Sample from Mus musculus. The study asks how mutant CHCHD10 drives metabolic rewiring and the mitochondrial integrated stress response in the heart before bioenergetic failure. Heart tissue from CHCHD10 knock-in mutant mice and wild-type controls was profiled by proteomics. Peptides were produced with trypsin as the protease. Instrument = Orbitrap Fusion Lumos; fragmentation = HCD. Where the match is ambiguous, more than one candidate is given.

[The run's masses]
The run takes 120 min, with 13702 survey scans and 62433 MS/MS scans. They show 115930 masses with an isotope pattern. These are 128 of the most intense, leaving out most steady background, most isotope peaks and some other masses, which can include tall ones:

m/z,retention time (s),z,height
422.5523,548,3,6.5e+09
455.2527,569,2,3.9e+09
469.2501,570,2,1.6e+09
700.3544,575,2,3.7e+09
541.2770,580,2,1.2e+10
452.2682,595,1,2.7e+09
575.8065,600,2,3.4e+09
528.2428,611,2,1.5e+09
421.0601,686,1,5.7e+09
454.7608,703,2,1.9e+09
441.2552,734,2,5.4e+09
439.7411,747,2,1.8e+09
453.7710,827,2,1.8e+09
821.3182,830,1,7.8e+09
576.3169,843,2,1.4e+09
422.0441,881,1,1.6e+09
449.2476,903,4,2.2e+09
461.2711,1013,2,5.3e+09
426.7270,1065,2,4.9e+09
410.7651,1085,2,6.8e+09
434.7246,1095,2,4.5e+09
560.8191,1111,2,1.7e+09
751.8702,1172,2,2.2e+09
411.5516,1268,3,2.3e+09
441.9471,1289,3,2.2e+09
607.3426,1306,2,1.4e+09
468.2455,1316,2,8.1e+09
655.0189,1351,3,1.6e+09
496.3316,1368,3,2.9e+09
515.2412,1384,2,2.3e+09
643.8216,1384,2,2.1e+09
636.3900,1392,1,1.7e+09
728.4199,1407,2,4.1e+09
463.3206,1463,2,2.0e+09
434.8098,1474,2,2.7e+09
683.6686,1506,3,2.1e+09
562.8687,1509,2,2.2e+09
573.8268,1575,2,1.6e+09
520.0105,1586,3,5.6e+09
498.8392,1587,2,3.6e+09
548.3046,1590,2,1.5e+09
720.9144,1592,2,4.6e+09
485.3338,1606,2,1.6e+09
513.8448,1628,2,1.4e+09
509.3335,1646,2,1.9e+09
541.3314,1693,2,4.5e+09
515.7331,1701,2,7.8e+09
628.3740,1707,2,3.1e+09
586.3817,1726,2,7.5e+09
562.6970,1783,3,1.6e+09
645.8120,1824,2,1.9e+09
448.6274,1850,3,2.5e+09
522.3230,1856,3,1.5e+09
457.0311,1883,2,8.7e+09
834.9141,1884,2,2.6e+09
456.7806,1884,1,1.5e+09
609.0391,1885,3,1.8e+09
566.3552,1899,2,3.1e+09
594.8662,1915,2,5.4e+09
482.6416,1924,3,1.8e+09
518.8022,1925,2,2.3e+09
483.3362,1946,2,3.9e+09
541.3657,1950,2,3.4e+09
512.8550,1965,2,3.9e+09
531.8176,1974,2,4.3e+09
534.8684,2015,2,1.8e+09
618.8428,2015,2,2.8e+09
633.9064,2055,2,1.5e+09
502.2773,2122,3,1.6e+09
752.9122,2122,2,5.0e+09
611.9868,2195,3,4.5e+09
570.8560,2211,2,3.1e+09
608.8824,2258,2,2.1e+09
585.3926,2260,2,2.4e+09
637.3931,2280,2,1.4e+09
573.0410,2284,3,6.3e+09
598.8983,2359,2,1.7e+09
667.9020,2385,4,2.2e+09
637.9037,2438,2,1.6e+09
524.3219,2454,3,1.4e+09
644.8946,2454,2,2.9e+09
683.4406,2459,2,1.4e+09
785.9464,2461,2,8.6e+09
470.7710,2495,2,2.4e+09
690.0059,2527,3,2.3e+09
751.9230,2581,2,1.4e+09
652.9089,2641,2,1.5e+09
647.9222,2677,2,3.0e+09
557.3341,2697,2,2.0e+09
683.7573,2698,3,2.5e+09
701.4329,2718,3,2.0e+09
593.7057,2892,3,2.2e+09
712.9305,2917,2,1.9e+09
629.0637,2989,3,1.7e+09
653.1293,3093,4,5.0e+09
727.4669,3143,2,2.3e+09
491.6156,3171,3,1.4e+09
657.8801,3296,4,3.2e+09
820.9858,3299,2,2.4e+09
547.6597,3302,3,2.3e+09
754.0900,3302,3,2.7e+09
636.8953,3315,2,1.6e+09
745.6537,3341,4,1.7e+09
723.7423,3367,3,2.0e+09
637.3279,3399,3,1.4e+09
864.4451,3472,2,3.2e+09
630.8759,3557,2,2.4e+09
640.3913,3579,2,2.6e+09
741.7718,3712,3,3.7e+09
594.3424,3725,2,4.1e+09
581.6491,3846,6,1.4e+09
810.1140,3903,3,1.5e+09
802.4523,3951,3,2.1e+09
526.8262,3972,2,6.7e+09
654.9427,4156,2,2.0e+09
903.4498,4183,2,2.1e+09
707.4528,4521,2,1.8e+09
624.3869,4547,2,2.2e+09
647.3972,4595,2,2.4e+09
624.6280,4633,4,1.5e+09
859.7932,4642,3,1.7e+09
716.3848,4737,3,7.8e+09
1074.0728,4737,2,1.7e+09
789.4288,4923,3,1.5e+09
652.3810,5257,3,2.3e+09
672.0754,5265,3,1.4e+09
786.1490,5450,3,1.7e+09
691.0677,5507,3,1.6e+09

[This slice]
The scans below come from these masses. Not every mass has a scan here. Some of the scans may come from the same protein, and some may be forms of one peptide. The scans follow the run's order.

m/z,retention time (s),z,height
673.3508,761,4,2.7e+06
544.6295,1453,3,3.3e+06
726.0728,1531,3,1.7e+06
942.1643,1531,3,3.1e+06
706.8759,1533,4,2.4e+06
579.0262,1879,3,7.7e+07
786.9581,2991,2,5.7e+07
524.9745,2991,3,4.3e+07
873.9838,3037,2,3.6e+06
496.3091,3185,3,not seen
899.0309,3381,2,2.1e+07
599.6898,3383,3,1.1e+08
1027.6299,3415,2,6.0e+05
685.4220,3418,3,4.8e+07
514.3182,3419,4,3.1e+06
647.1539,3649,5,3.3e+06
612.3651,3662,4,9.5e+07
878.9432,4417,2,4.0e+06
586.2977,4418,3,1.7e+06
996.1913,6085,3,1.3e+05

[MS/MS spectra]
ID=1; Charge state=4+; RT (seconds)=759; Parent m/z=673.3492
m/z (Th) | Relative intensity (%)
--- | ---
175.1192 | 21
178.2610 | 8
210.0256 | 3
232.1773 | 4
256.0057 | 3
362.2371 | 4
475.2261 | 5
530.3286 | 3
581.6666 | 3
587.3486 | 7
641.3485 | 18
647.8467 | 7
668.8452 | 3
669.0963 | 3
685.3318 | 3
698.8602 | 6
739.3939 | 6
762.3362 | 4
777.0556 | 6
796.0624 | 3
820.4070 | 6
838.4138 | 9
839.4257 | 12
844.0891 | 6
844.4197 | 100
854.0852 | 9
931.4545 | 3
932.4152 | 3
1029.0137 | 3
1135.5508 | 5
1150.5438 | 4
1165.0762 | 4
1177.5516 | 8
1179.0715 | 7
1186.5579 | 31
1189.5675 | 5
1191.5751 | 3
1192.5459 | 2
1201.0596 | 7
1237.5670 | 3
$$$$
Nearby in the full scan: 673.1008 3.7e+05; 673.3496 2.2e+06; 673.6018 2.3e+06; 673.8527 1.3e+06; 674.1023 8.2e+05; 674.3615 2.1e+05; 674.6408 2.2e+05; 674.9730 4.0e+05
Marked peaks: none made
Candidate: no reliable match

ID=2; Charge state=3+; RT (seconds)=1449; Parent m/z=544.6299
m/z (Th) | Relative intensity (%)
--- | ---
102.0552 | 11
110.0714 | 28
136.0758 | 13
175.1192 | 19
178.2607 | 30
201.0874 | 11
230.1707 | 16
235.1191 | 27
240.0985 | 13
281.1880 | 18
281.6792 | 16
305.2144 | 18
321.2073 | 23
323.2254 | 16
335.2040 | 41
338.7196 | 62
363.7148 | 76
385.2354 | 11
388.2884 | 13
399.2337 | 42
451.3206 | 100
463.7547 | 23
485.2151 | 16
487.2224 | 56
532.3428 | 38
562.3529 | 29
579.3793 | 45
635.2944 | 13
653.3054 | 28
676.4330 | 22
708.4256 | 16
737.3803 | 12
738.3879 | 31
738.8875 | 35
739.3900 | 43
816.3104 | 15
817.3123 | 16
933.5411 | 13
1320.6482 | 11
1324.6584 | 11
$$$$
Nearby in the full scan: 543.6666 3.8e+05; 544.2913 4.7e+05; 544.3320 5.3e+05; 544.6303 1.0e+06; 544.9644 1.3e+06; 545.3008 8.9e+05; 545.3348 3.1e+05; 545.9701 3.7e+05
Marked peaks: 102.06 (E immonium), 110.07 (H immonium), 136.08 (Y immonium), 235.12 (b2), 281.68 (y2-NH3(2+)), 305.21 (cleaved tag), 451.32 (y1), 485.22 (b4), 562.35 (y2-NH3), 579.38 (y2), 635.29 (b6-H2O), 653.31 (b6), 708.43 (y3)
Candidate: PHSYPALSAEQK[TMTpro] (firm, 99%)
Source protein: Fructose-bisphosphate aldolase C (Aldoc, P05063)

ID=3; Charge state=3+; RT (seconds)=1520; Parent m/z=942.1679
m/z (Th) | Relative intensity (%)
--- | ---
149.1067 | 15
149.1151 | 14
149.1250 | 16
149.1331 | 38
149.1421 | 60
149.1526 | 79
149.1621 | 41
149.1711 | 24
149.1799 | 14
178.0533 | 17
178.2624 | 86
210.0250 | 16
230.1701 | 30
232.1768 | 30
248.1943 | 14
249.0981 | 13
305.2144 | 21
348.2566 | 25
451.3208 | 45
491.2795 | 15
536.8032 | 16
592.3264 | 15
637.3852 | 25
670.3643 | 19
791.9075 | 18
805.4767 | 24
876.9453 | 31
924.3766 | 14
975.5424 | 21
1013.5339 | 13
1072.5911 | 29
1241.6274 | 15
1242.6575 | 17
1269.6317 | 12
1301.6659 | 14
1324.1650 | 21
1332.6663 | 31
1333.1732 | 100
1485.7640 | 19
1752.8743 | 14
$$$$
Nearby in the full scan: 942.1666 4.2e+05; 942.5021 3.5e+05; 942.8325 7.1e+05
Marked peaks: 305.21 (cleaved tag), 451.32 (y1), 491.28 (b2), 536.80 (y8(2+)), 592.33 (b3), 637.39 (y3), 670.36 (y11(2+)), 791.91 (b14(2+)), 805.48 (y5), 876.95 (b16(2+)), 975.54 (y7), 1013.53 (b8-NH3), 1072.59 (y8), 1242.66 (y10), 1485.76 (b13), 1752.87 (b16)
Candidate: [TMTpro]-GETGPAGRP[Oxidation]GEVGPP[Oxidation]GPP[Oxidation]GPAGEK[TMTpro] (tentative, 40%)
Source protein: Collagen alpha-1(I) chain (Col1a1, P11087), if the peptide is right

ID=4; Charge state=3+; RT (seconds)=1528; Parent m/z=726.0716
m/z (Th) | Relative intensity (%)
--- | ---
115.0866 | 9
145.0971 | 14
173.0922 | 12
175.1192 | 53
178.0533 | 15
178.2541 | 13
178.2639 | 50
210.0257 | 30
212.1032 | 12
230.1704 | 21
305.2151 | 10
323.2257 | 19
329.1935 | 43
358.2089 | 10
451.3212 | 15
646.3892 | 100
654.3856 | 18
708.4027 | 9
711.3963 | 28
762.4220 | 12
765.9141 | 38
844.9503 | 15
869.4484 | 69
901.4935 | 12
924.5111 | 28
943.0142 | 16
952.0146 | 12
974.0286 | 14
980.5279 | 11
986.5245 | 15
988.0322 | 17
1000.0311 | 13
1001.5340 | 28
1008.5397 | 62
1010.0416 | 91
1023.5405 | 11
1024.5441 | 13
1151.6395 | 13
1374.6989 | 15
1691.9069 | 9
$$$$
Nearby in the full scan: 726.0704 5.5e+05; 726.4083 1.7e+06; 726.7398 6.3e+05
Marked peaks: 145.10 (a2), 173.09 (b2), 175.12 (y1), 212.10 (internal PN), 305.22 (cleaved tag), 329.19 (b3), 358.21 (y3-NH3), 646.39 (y6), 654.39 (y9(2+)), 708.40 (b10(2+)), 762.42 (y11(2+)), 765.91 (b11(2+)), 844.95 (b13(2+)), 869.45 (b8), 901.49 (b14(2+)), 924.51 (y14(2+)), 943.01 (b15-H2O(2+)), 952.01 (b15(2+))
Candidate: TARPNITDNK[TMTpro]DGTITVR (firm, 99%)
Source protein: Filamin-C (Flnc, Q8VHX6)

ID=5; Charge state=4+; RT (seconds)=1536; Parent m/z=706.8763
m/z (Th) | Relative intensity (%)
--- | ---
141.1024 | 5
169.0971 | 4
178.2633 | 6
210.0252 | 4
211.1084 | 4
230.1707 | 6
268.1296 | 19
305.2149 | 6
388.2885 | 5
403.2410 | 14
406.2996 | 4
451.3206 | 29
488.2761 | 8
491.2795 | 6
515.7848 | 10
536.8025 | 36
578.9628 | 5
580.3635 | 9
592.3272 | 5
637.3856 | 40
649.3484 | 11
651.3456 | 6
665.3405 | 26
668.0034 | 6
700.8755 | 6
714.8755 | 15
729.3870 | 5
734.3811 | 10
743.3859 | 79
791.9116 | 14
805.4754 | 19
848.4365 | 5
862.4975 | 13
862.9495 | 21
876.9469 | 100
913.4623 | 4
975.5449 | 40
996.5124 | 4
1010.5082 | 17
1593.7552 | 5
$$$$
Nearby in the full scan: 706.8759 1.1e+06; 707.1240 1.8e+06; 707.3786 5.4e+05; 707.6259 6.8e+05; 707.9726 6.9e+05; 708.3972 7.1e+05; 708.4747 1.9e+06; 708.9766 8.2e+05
Marked peaks: 141.10 (internal PA-CO), 169.10 (internal PA), 211.11 (internal PP[Oxidation]), 268.13 (internal GPP[Oxidation]), 305.21 (cleaved tag), 403.24 (y5(2+)), 451.32 (y1), 488.28 (y7(2+)), 491.28 (b2), 515.78 (b8(2+)), 536.80 (y8(2+)), 580.36 (y2), 592.33 (b3), 637.39 (y3), 649.35 (b4), 665.34 (b11(2+)), 714.88 (b12(2+)), 734.38 (b13-H2O(2+)), 743.39 (b13(2+)), 791.91 (b14(2+)), 805.48 (y5), 848.44 (b15(2+)), 862.50 (y6), 876.95 (b16(2+)), 975.54 (y7), 1010.51 (b19(2+))
Candidate: [TMTpro]-GETGPAGRP[Oxidation]GEVGPP[Oxidation]GPP[Oxidation]GPAGEK[TMTpro] (fair, 70%)
Source protein: Collagen alpha-1(I) chain (Col1a1, P11087), if the peptide is right

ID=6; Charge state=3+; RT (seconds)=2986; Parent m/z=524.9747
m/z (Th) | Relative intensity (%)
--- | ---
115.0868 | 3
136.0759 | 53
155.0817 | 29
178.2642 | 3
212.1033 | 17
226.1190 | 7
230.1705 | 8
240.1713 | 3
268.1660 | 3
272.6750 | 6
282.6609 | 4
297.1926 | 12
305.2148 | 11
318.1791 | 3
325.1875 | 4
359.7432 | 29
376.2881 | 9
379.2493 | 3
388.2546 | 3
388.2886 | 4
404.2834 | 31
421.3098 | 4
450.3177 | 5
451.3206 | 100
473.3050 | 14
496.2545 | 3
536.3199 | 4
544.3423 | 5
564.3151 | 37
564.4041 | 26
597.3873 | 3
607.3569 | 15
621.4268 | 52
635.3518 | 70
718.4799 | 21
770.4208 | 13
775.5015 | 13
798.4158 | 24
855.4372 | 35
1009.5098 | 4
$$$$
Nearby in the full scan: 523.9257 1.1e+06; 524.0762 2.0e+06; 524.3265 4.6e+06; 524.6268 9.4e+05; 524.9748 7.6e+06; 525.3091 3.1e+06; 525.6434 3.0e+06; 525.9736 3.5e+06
Marked peaks: 136.08 (Y immonium), 155.08 (internal GP), 212.10 (internal GPG), 268.17 (internal PGL), 305.21 (cleaved tag), 325.19 (internal GPGL), 359.74 (y4(2+)), 376.29 (a1), 388.25 (y5(2+)), 404.28 (b1), 451.32 (y1), 536.32 (a2), 564.32 (b2), 564.40 (y2), 607.36 (a3), 621.43 (y3), 635.35 (b3), 718.48 (y4), 770.42 (a4), 775.50 (y5), 798.42 (b4), 855.44 (b5), 1009.51 (b7)
Candidate: [TMTpro]-VC[Carbamidomethyl]AYGPGLK[TMTpro] (firm, 99%)
Source protein: Filamin-C (Flnc, Q8VHX6)

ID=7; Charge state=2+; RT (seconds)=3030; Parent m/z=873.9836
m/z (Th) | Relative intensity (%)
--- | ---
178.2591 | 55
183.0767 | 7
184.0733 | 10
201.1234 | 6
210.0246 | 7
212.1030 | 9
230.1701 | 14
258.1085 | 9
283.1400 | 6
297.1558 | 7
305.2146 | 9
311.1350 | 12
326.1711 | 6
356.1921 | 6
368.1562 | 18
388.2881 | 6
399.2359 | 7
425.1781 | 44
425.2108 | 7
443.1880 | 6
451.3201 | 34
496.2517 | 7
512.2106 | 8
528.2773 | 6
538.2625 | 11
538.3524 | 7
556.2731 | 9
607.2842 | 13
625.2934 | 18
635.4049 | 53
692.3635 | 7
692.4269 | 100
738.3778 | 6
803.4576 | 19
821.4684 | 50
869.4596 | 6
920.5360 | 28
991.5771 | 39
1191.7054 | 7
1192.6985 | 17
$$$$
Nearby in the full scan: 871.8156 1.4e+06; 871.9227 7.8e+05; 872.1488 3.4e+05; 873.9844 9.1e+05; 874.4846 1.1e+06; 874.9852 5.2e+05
Marked peaks: 183.08 (b2-H2O), 201.12 (internal LS), 258.11 (b3), 305.21 (cleaved tag), 311.14 (b4-H2O), 368.16 (b5-H2O), 425.18 (b6-H2O), 443.19 (b6), 451.32 (y1), 528.28 (a7), 538.26 (b7-H2O), 538.35 (y2), 556.27 (b7), 625.29 (b8-H2O), 635.40 (y3), 692.43 (y4), 738.38 (b9-H2O), 803.46 (y5-H2O), 821.47 (y5), 920.54 (y6), 991.58 (y7)
Candidate: EAGAGGLSIAVEGPSK[TMTpro] (firm, 99%)
Source protein: Filamin-C (Flnc, Q8VHX6) (or a close relative)

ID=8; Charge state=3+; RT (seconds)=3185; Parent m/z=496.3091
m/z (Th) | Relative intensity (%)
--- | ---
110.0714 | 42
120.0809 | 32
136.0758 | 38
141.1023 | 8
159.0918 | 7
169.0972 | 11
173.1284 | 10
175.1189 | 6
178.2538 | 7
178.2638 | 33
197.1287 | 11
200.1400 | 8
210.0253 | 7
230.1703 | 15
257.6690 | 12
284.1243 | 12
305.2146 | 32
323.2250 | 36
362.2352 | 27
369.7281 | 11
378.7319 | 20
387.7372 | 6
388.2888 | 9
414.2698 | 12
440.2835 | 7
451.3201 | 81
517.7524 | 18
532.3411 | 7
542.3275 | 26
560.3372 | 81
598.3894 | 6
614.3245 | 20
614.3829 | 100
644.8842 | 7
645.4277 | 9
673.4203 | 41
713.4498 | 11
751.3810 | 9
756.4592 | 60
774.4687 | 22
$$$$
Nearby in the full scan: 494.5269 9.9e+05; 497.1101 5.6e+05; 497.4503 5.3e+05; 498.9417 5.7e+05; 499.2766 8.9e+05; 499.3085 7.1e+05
Marked peaks: 136.08 (Y immonium), 305.21 (cleaved tag), 362.24 (b1), 451.32 (y1), 532.34 (a3), 542.33 (b3-H2O), 560.34 (b3), 614.38 (y2), 645.43 (a4), 673.42 (b4), 713.45 (y3), 756.46 (b5-H2O), 774.47 (b5)
Candidate: [TMTpro]-GPTLTVYK[TMTpro] (firm, 99%)
Source protein: Cullin-1 (Cul1, Q9WTX6)

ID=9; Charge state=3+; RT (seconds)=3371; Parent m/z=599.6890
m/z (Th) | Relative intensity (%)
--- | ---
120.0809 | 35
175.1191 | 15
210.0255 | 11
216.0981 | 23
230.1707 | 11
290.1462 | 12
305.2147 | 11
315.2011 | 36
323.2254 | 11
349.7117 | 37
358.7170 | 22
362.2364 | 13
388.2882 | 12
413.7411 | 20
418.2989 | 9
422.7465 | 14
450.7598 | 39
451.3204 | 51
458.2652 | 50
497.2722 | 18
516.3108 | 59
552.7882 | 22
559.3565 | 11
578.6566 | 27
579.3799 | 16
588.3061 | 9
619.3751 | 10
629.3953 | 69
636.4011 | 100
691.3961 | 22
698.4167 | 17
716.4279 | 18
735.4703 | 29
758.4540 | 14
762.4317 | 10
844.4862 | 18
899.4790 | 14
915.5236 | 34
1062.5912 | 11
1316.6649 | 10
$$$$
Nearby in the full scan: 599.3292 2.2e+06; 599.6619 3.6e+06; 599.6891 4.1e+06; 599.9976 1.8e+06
Marked peaks: 120.08 (F immonium), 216.10 (internal SQ), 305.21 (cleaved tag), 362.24 (b1), 451.32 (y1), 516.31 (b3), 579.38 (y2), 619.38 (y3-NH3), 629.40 (b4), 636.40 (y3), 698.42 (b5-H2O), 716.43 (b5), 735.47 (y4), 844.49 (b6), 915.52 (b7), 1062.59 (b8)
Candidate: [TMTpro]-GPGLSQAFVGQK[TMTpro] (firm, 99%)
Source protein: Filamin-C (Flnc, Q8VHX6)

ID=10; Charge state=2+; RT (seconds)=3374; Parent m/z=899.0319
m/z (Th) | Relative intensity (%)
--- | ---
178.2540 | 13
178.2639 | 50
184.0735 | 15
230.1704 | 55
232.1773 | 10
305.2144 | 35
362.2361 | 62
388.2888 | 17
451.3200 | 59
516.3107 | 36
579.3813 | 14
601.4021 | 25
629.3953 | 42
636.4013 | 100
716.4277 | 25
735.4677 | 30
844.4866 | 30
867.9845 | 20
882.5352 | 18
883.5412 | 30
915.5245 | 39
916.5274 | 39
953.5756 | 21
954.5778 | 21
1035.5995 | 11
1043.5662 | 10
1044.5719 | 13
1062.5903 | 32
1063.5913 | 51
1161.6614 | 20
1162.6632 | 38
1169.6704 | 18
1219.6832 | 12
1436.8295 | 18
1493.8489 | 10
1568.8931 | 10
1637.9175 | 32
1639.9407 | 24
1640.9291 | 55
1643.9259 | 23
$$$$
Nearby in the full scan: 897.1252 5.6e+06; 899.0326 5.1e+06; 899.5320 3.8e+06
The same neutral mass as scan 9, in a different charge state and at about the same time. Recurring here: scan 9's b5, b6, b7, b8, y1, y2, y3 and y4.
Marked peaks: 305.21 (cleaved tag), 362.24 (b1), 451.32 (y1), 516.31 (b3), 579.38 (y2), 601.40 (a4), 629.40 (b4), 636.40 (y3), 716.43 (b5), 735.47 (y4), 844.49 (b6), 882.54 (y5), 915.52 (b7), 916.53 (b7 isotope), 953.58 (y6), 954.58 (y6 isotope), 1044.57 (b8-H2O), 1062.59 (b8), 1161.66 (b9)
Candidate: [TMTpro]-GPGLSQAFVGQK[TMTpro] (firm, 99%)
Source protein: Filamin-C (Flnc, Q8VHX6)

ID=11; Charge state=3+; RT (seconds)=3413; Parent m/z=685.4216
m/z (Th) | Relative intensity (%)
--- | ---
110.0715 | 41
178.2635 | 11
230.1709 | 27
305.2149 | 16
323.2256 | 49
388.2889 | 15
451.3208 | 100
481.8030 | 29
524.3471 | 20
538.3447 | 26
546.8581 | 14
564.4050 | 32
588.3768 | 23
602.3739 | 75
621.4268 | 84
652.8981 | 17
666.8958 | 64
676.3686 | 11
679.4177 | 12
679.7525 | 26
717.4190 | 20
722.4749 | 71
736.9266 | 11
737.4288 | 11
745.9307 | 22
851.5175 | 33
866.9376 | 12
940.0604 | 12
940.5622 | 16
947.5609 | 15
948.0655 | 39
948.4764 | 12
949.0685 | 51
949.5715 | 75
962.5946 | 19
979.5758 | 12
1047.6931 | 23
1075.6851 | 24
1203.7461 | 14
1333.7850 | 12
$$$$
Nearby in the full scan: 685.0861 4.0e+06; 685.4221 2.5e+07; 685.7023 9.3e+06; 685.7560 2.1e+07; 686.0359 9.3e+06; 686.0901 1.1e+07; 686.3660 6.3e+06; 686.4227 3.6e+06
Marked peaks: 305.21 (cleaved tag), 451.32 (y1), 481.80 (b6(2+)), 538.34 (b7(2+)), 564.41 (y2), 602.37 (b8(2+)), 621.43 (y3), 666.90 (b9(2+)), 679.42 (precursor-H2O(3+)), 679.75 (precursor-NH3(3+)), 717.42 (b10(2+)), 722.47 (y4), 736.93 (b11-H2O(2+)), 737.43 (b11-H2O(2+) isotope), 745.93 (b11(2+)), 851.52 (y5), 962.59 (b6), 979.58 (y6), 1047.69 (a7), 1075.69 (b7), 1203.75 (b8)
Candidate: [TMTpro]-RLTVTSLQETGLK[TMTpro] (firm, 99%)
Source protein: Filamin-C (Flnc, Q8VHX6)

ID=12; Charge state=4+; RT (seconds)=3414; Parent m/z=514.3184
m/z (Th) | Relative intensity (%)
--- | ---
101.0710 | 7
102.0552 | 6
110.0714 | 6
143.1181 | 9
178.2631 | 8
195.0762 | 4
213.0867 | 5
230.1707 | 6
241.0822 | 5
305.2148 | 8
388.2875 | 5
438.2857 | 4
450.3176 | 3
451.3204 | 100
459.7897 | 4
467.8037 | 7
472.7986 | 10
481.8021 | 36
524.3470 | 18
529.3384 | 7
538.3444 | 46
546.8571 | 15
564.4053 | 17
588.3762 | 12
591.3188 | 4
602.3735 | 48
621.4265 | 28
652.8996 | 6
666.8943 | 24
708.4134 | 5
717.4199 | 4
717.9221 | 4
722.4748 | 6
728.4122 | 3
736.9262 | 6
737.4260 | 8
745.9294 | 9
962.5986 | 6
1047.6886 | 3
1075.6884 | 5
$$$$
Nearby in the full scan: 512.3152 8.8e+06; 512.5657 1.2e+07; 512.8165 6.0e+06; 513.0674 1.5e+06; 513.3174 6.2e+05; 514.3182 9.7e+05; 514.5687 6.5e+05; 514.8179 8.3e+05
Same neutral mass as scan 11, at another charge and at about the same time. Recurring here: that scan's b8(2+), b9(2+), b10(2+), b11(2+), y1, y2, y3 and y4.
Marked peaks: 101.07 (Q immonium), 102.06 (E immonium), 305.21 (cleaved tag), 438.29 (b5(2+)), 451.32 (y1), 472.80 (b6-H2O(2+)), 481.80 (b6(2+)), 529.34 (b7-H2O(2+)), 538.34 (b7(2+)), 564.41 (y2), 602.37 (b8(2+)), 621.43 (y3), 666.89 (b9(2+)), 708.41 (b10-H2O(2+)), 717.42 (b10(2+)), 717.92 (b10(2+) isotope), 722.47 (y4), 736.93 (b11-H2O(2+)), 737.43 (b11-H2O(2+) isotope), 745.93 (b11(2+)), 962.60 (b6), 1047.69 (a7), 1075.69 (b7)
Candidate: [TMTpro]-RLTVTSLQETGLK[TMTpro] (firm, 99%)
Source protein: Filamin-C (Flnc, Q8VHX6)

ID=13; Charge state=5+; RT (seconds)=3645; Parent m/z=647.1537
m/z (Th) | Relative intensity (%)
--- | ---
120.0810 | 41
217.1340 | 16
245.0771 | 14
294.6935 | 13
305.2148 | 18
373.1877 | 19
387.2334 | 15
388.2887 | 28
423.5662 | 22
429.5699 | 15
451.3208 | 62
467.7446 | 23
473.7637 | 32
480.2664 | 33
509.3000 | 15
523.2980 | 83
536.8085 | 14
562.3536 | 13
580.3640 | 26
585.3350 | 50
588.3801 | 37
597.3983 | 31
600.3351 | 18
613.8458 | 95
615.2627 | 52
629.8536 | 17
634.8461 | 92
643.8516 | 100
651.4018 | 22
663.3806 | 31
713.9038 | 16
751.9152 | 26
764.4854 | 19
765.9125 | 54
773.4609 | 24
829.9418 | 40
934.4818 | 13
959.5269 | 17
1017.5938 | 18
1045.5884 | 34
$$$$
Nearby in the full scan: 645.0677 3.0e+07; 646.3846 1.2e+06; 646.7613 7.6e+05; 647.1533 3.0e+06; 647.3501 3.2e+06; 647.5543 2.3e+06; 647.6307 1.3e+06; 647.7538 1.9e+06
Marked peaks: 120.08 (F immonium), 294.69 (y2(2+)), 305.21 (cleaved tag), 373.19 (internal PFQ), 387.23 (y5(2+)), 429.57 (b9(3+)), 451.32 (y1), 473.76 (b5(2+)), 480.27 (y7(2+)), 523.30 (b6(2+)), 536.81 (y8(2+)), 585.34 (y9(2+)), 588.38 (y2), 600.34 (b8(2+)), 613.85 (y10(2+)), 634.85 (b9-H2O(2+)), 643.85 (b9(2+)), 663.38 (y11(2+)), 713.90 (y12(2+)), 765.91 (b11(2+)), 773.46 (y5), 829.94 (b12(2+)), 959.53 (y7), 1017.59 (a6), 1045.59 (b6)
Candidate: [TMTpro]-YRGQHVPGSPFQFTVGPLGEGGAHK[TMTpro] (firm, 99%)
Source protein: Filamin-C (Flnc, Q8VHX6)

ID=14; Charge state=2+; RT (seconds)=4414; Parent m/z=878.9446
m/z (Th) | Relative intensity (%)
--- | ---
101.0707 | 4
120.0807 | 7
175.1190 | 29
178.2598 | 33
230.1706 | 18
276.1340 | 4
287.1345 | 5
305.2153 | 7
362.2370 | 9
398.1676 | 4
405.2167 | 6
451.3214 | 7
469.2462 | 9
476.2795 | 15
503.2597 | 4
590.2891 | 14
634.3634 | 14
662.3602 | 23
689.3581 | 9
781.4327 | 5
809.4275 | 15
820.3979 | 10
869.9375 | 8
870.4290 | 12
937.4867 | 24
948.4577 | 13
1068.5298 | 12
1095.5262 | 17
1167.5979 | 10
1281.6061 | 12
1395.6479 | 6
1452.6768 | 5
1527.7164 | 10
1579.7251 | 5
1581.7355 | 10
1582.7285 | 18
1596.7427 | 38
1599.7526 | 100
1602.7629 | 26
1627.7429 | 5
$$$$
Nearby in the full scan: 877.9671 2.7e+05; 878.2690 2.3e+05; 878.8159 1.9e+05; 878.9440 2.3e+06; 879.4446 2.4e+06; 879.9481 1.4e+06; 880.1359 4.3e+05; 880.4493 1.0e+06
Marked peaks: 101.07 (Q immonium), 120.08 (F immonium), 175.12 (y1), 276.13 (internal FQ), 287.13 (y2-NH3), 305.22 (cleaved tag), 362.24 (b1), 476.28 (b2), 503.26 (y4), 590.29 (y5), 634.36 (a3), 662.36 (b3), 689.36 (y6), 781.43 (a4), 809.43 (b4), 820.40 (y7), 869.94 (precursor-H2O(2+)), 870.43 (precursor-NH3(2+)), 937.49 (b5), 948.46 (y8), 1068.53 (b6), 1095.53 (y9), 1167.60 (b7), 1281.61 (y10), 1395.65 (y11)
Candidate: [TMTpro]-GNWFQMVSAQER (firm, 99%)
Source protein: Filamin-C (Flnc, Q8VHX6)

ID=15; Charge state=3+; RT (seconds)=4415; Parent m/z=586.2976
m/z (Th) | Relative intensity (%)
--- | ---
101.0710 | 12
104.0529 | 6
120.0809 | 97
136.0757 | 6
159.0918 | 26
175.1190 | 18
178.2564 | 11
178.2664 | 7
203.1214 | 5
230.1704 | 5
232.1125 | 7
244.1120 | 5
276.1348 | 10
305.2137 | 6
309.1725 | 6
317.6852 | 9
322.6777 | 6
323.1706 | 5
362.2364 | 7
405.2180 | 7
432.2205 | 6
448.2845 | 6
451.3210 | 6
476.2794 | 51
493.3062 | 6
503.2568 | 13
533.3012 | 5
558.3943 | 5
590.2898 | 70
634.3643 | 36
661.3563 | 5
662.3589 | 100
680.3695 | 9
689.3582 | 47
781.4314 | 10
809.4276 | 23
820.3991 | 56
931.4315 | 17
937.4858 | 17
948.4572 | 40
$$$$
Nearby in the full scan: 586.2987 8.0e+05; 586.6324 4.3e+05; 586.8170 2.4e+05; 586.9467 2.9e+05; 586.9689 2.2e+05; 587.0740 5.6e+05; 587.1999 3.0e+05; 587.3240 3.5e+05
The same neutral mass as scan 14, in a different charge state and at about the same time. Shared peaks include that scan's b4, b5, y1, y4, y5, y6, y7 and y8.
Marked peaks: 101.07 (Q immonium), 104.05 (M immonium), 120.08 (F immonium), 159.09 (W immonium), 175.12 (y1), 276.13 (internal FQ), 305.21 (cleaved tag), 362.24 (b1), 432.22 (y3), 448.28 (a2), 476.28 (b2), 503.26 (y4), 590.29 (y5), 634.36 (a3), 662.36 (b3), 689.36 (y6), 781.43 (a4), 809.43 (b4), 820.40 (y7), 931.43 (y8-NH3), 937.49 (b5), 948.46 (y8)
Candidate: [TMTpro]-GNWFQMVSAQER (firm, 99%)
Source protein: Filamin-C (Flnc, Q8VHX6)

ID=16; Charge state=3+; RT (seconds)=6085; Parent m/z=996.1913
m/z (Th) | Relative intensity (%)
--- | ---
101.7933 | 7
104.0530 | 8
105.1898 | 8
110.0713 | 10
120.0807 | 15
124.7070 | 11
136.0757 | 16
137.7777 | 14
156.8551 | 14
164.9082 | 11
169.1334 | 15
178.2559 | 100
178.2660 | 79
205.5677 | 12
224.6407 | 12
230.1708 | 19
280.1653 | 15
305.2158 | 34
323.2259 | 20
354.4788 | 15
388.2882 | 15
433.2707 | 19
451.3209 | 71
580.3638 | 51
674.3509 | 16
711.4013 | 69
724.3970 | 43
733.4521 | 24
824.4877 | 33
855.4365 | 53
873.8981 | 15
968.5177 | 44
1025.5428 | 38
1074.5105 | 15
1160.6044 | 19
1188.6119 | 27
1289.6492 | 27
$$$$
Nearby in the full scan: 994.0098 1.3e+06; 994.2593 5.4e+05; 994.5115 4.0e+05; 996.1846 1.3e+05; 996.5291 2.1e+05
Marked peaks: 104.05 (M immonium), 120.08 (F immonium), 136.08 (Y immonium), 305.22 (cleaved tag), 433.27 (b1), 451.32 (y1), 580.36 (y2), 711.40 (y3), 724.40 (b4), 824.49 (y4), 855.44 (b5), 968.52 (b6), 1025.54 (b7), 1160.60 (a8), 1188.61 (b8), 1289.65 (b9)
Candidate: [TMTpro]-QSGFMIGYTPVTSMTQQIMEK[TMTpro] as its M+1 isotope (firm, 98%)
Source protein: ABC-type organic anion transporter ABCA8B (Abca8b, Q8K440)

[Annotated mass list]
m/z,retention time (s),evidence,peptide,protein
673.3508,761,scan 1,not assigned,-
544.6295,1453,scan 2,PHSYPALSAEQK[TMTpro],Aldoc
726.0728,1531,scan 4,TARPNITDNK[TMTpro]DGTITVR,Flnc
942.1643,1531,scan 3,[TMTpro]-GETGPAGRP[Oxidation]GEVGPP[Oxidation]GPP[Oxidation]GPAGEK[TMTpro] (only a guess),"Col1a1, if the peptide is right"
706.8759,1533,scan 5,[TMTpro]-GETGPAGRP[Oxidation]GEVGPP[Oxidation]GPP[Oxidation]GPAGEK[TMTpro] (uncertain),"Col1a1, if the peptide is right"
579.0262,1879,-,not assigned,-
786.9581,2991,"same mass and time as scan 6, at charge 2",[TMTpro]-VC[Carbamidomethyl]AYGPGLK[TMTpro],Flnc
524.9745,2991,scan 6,[TMTpro]-VC[Carbamidomethyl]AYGPGLK[TMTpro],Flnc
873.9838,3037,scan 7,EAGAGGLSIAVEGPSK[TMTpro],Flnc (or a close relative)
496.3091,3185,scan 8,[TMTpro]-GPTLTVYK[TMTpro],Cul1
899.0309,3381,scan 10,[TMTpro]-GPGLSQAFVGQK[TMTpro],Flnc
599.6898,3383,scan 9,[TMTpro]-GPGLSQAFVGQK[TMTpro],Flnc
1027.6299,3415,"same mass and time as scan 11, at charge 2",[TMTpro]-RLTVTSLQETGLK[TMTpro],Flnc
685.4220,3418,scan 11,[TMTpro]-RLTVTSLQETGLK[TMTpro],Flnc
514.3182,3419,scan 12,[TMTpro]-RLTVTSLQETGLK[TMTpro],Flnc
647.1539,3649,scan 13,[TMTpro]-YRGQHVPGSPFQFTVGPLGEGGAHK[TMTpro],Flnc
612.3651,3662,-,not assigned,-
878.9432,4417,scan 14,[TMTpro]-GNWFQMVSAQER,Flnc
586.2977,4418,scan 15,[TMTpro]-GNWFQMVSAQER,Flnc
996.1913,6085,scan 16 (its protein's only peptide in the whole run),[TMTpro]-QSGFMIGYTPVTSMTQQIMEK[TMTpro] as its M+1 isotope,Abca8b (rests on one peptide)

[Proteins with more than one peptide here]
- Scans 4, 6, 7, 9, 10, 11, 12, 13, 14 and 15: 7 peptides of Filamin-C (Flnc, Q8VHX6). These scans cover residues 1066-1074, 1810-1826, 2163-2174, 2293-2317, 2342-2357, 2411-2423 and 2643-2654 of its 2726 residues. 1 of the peptides could also come from a close relative.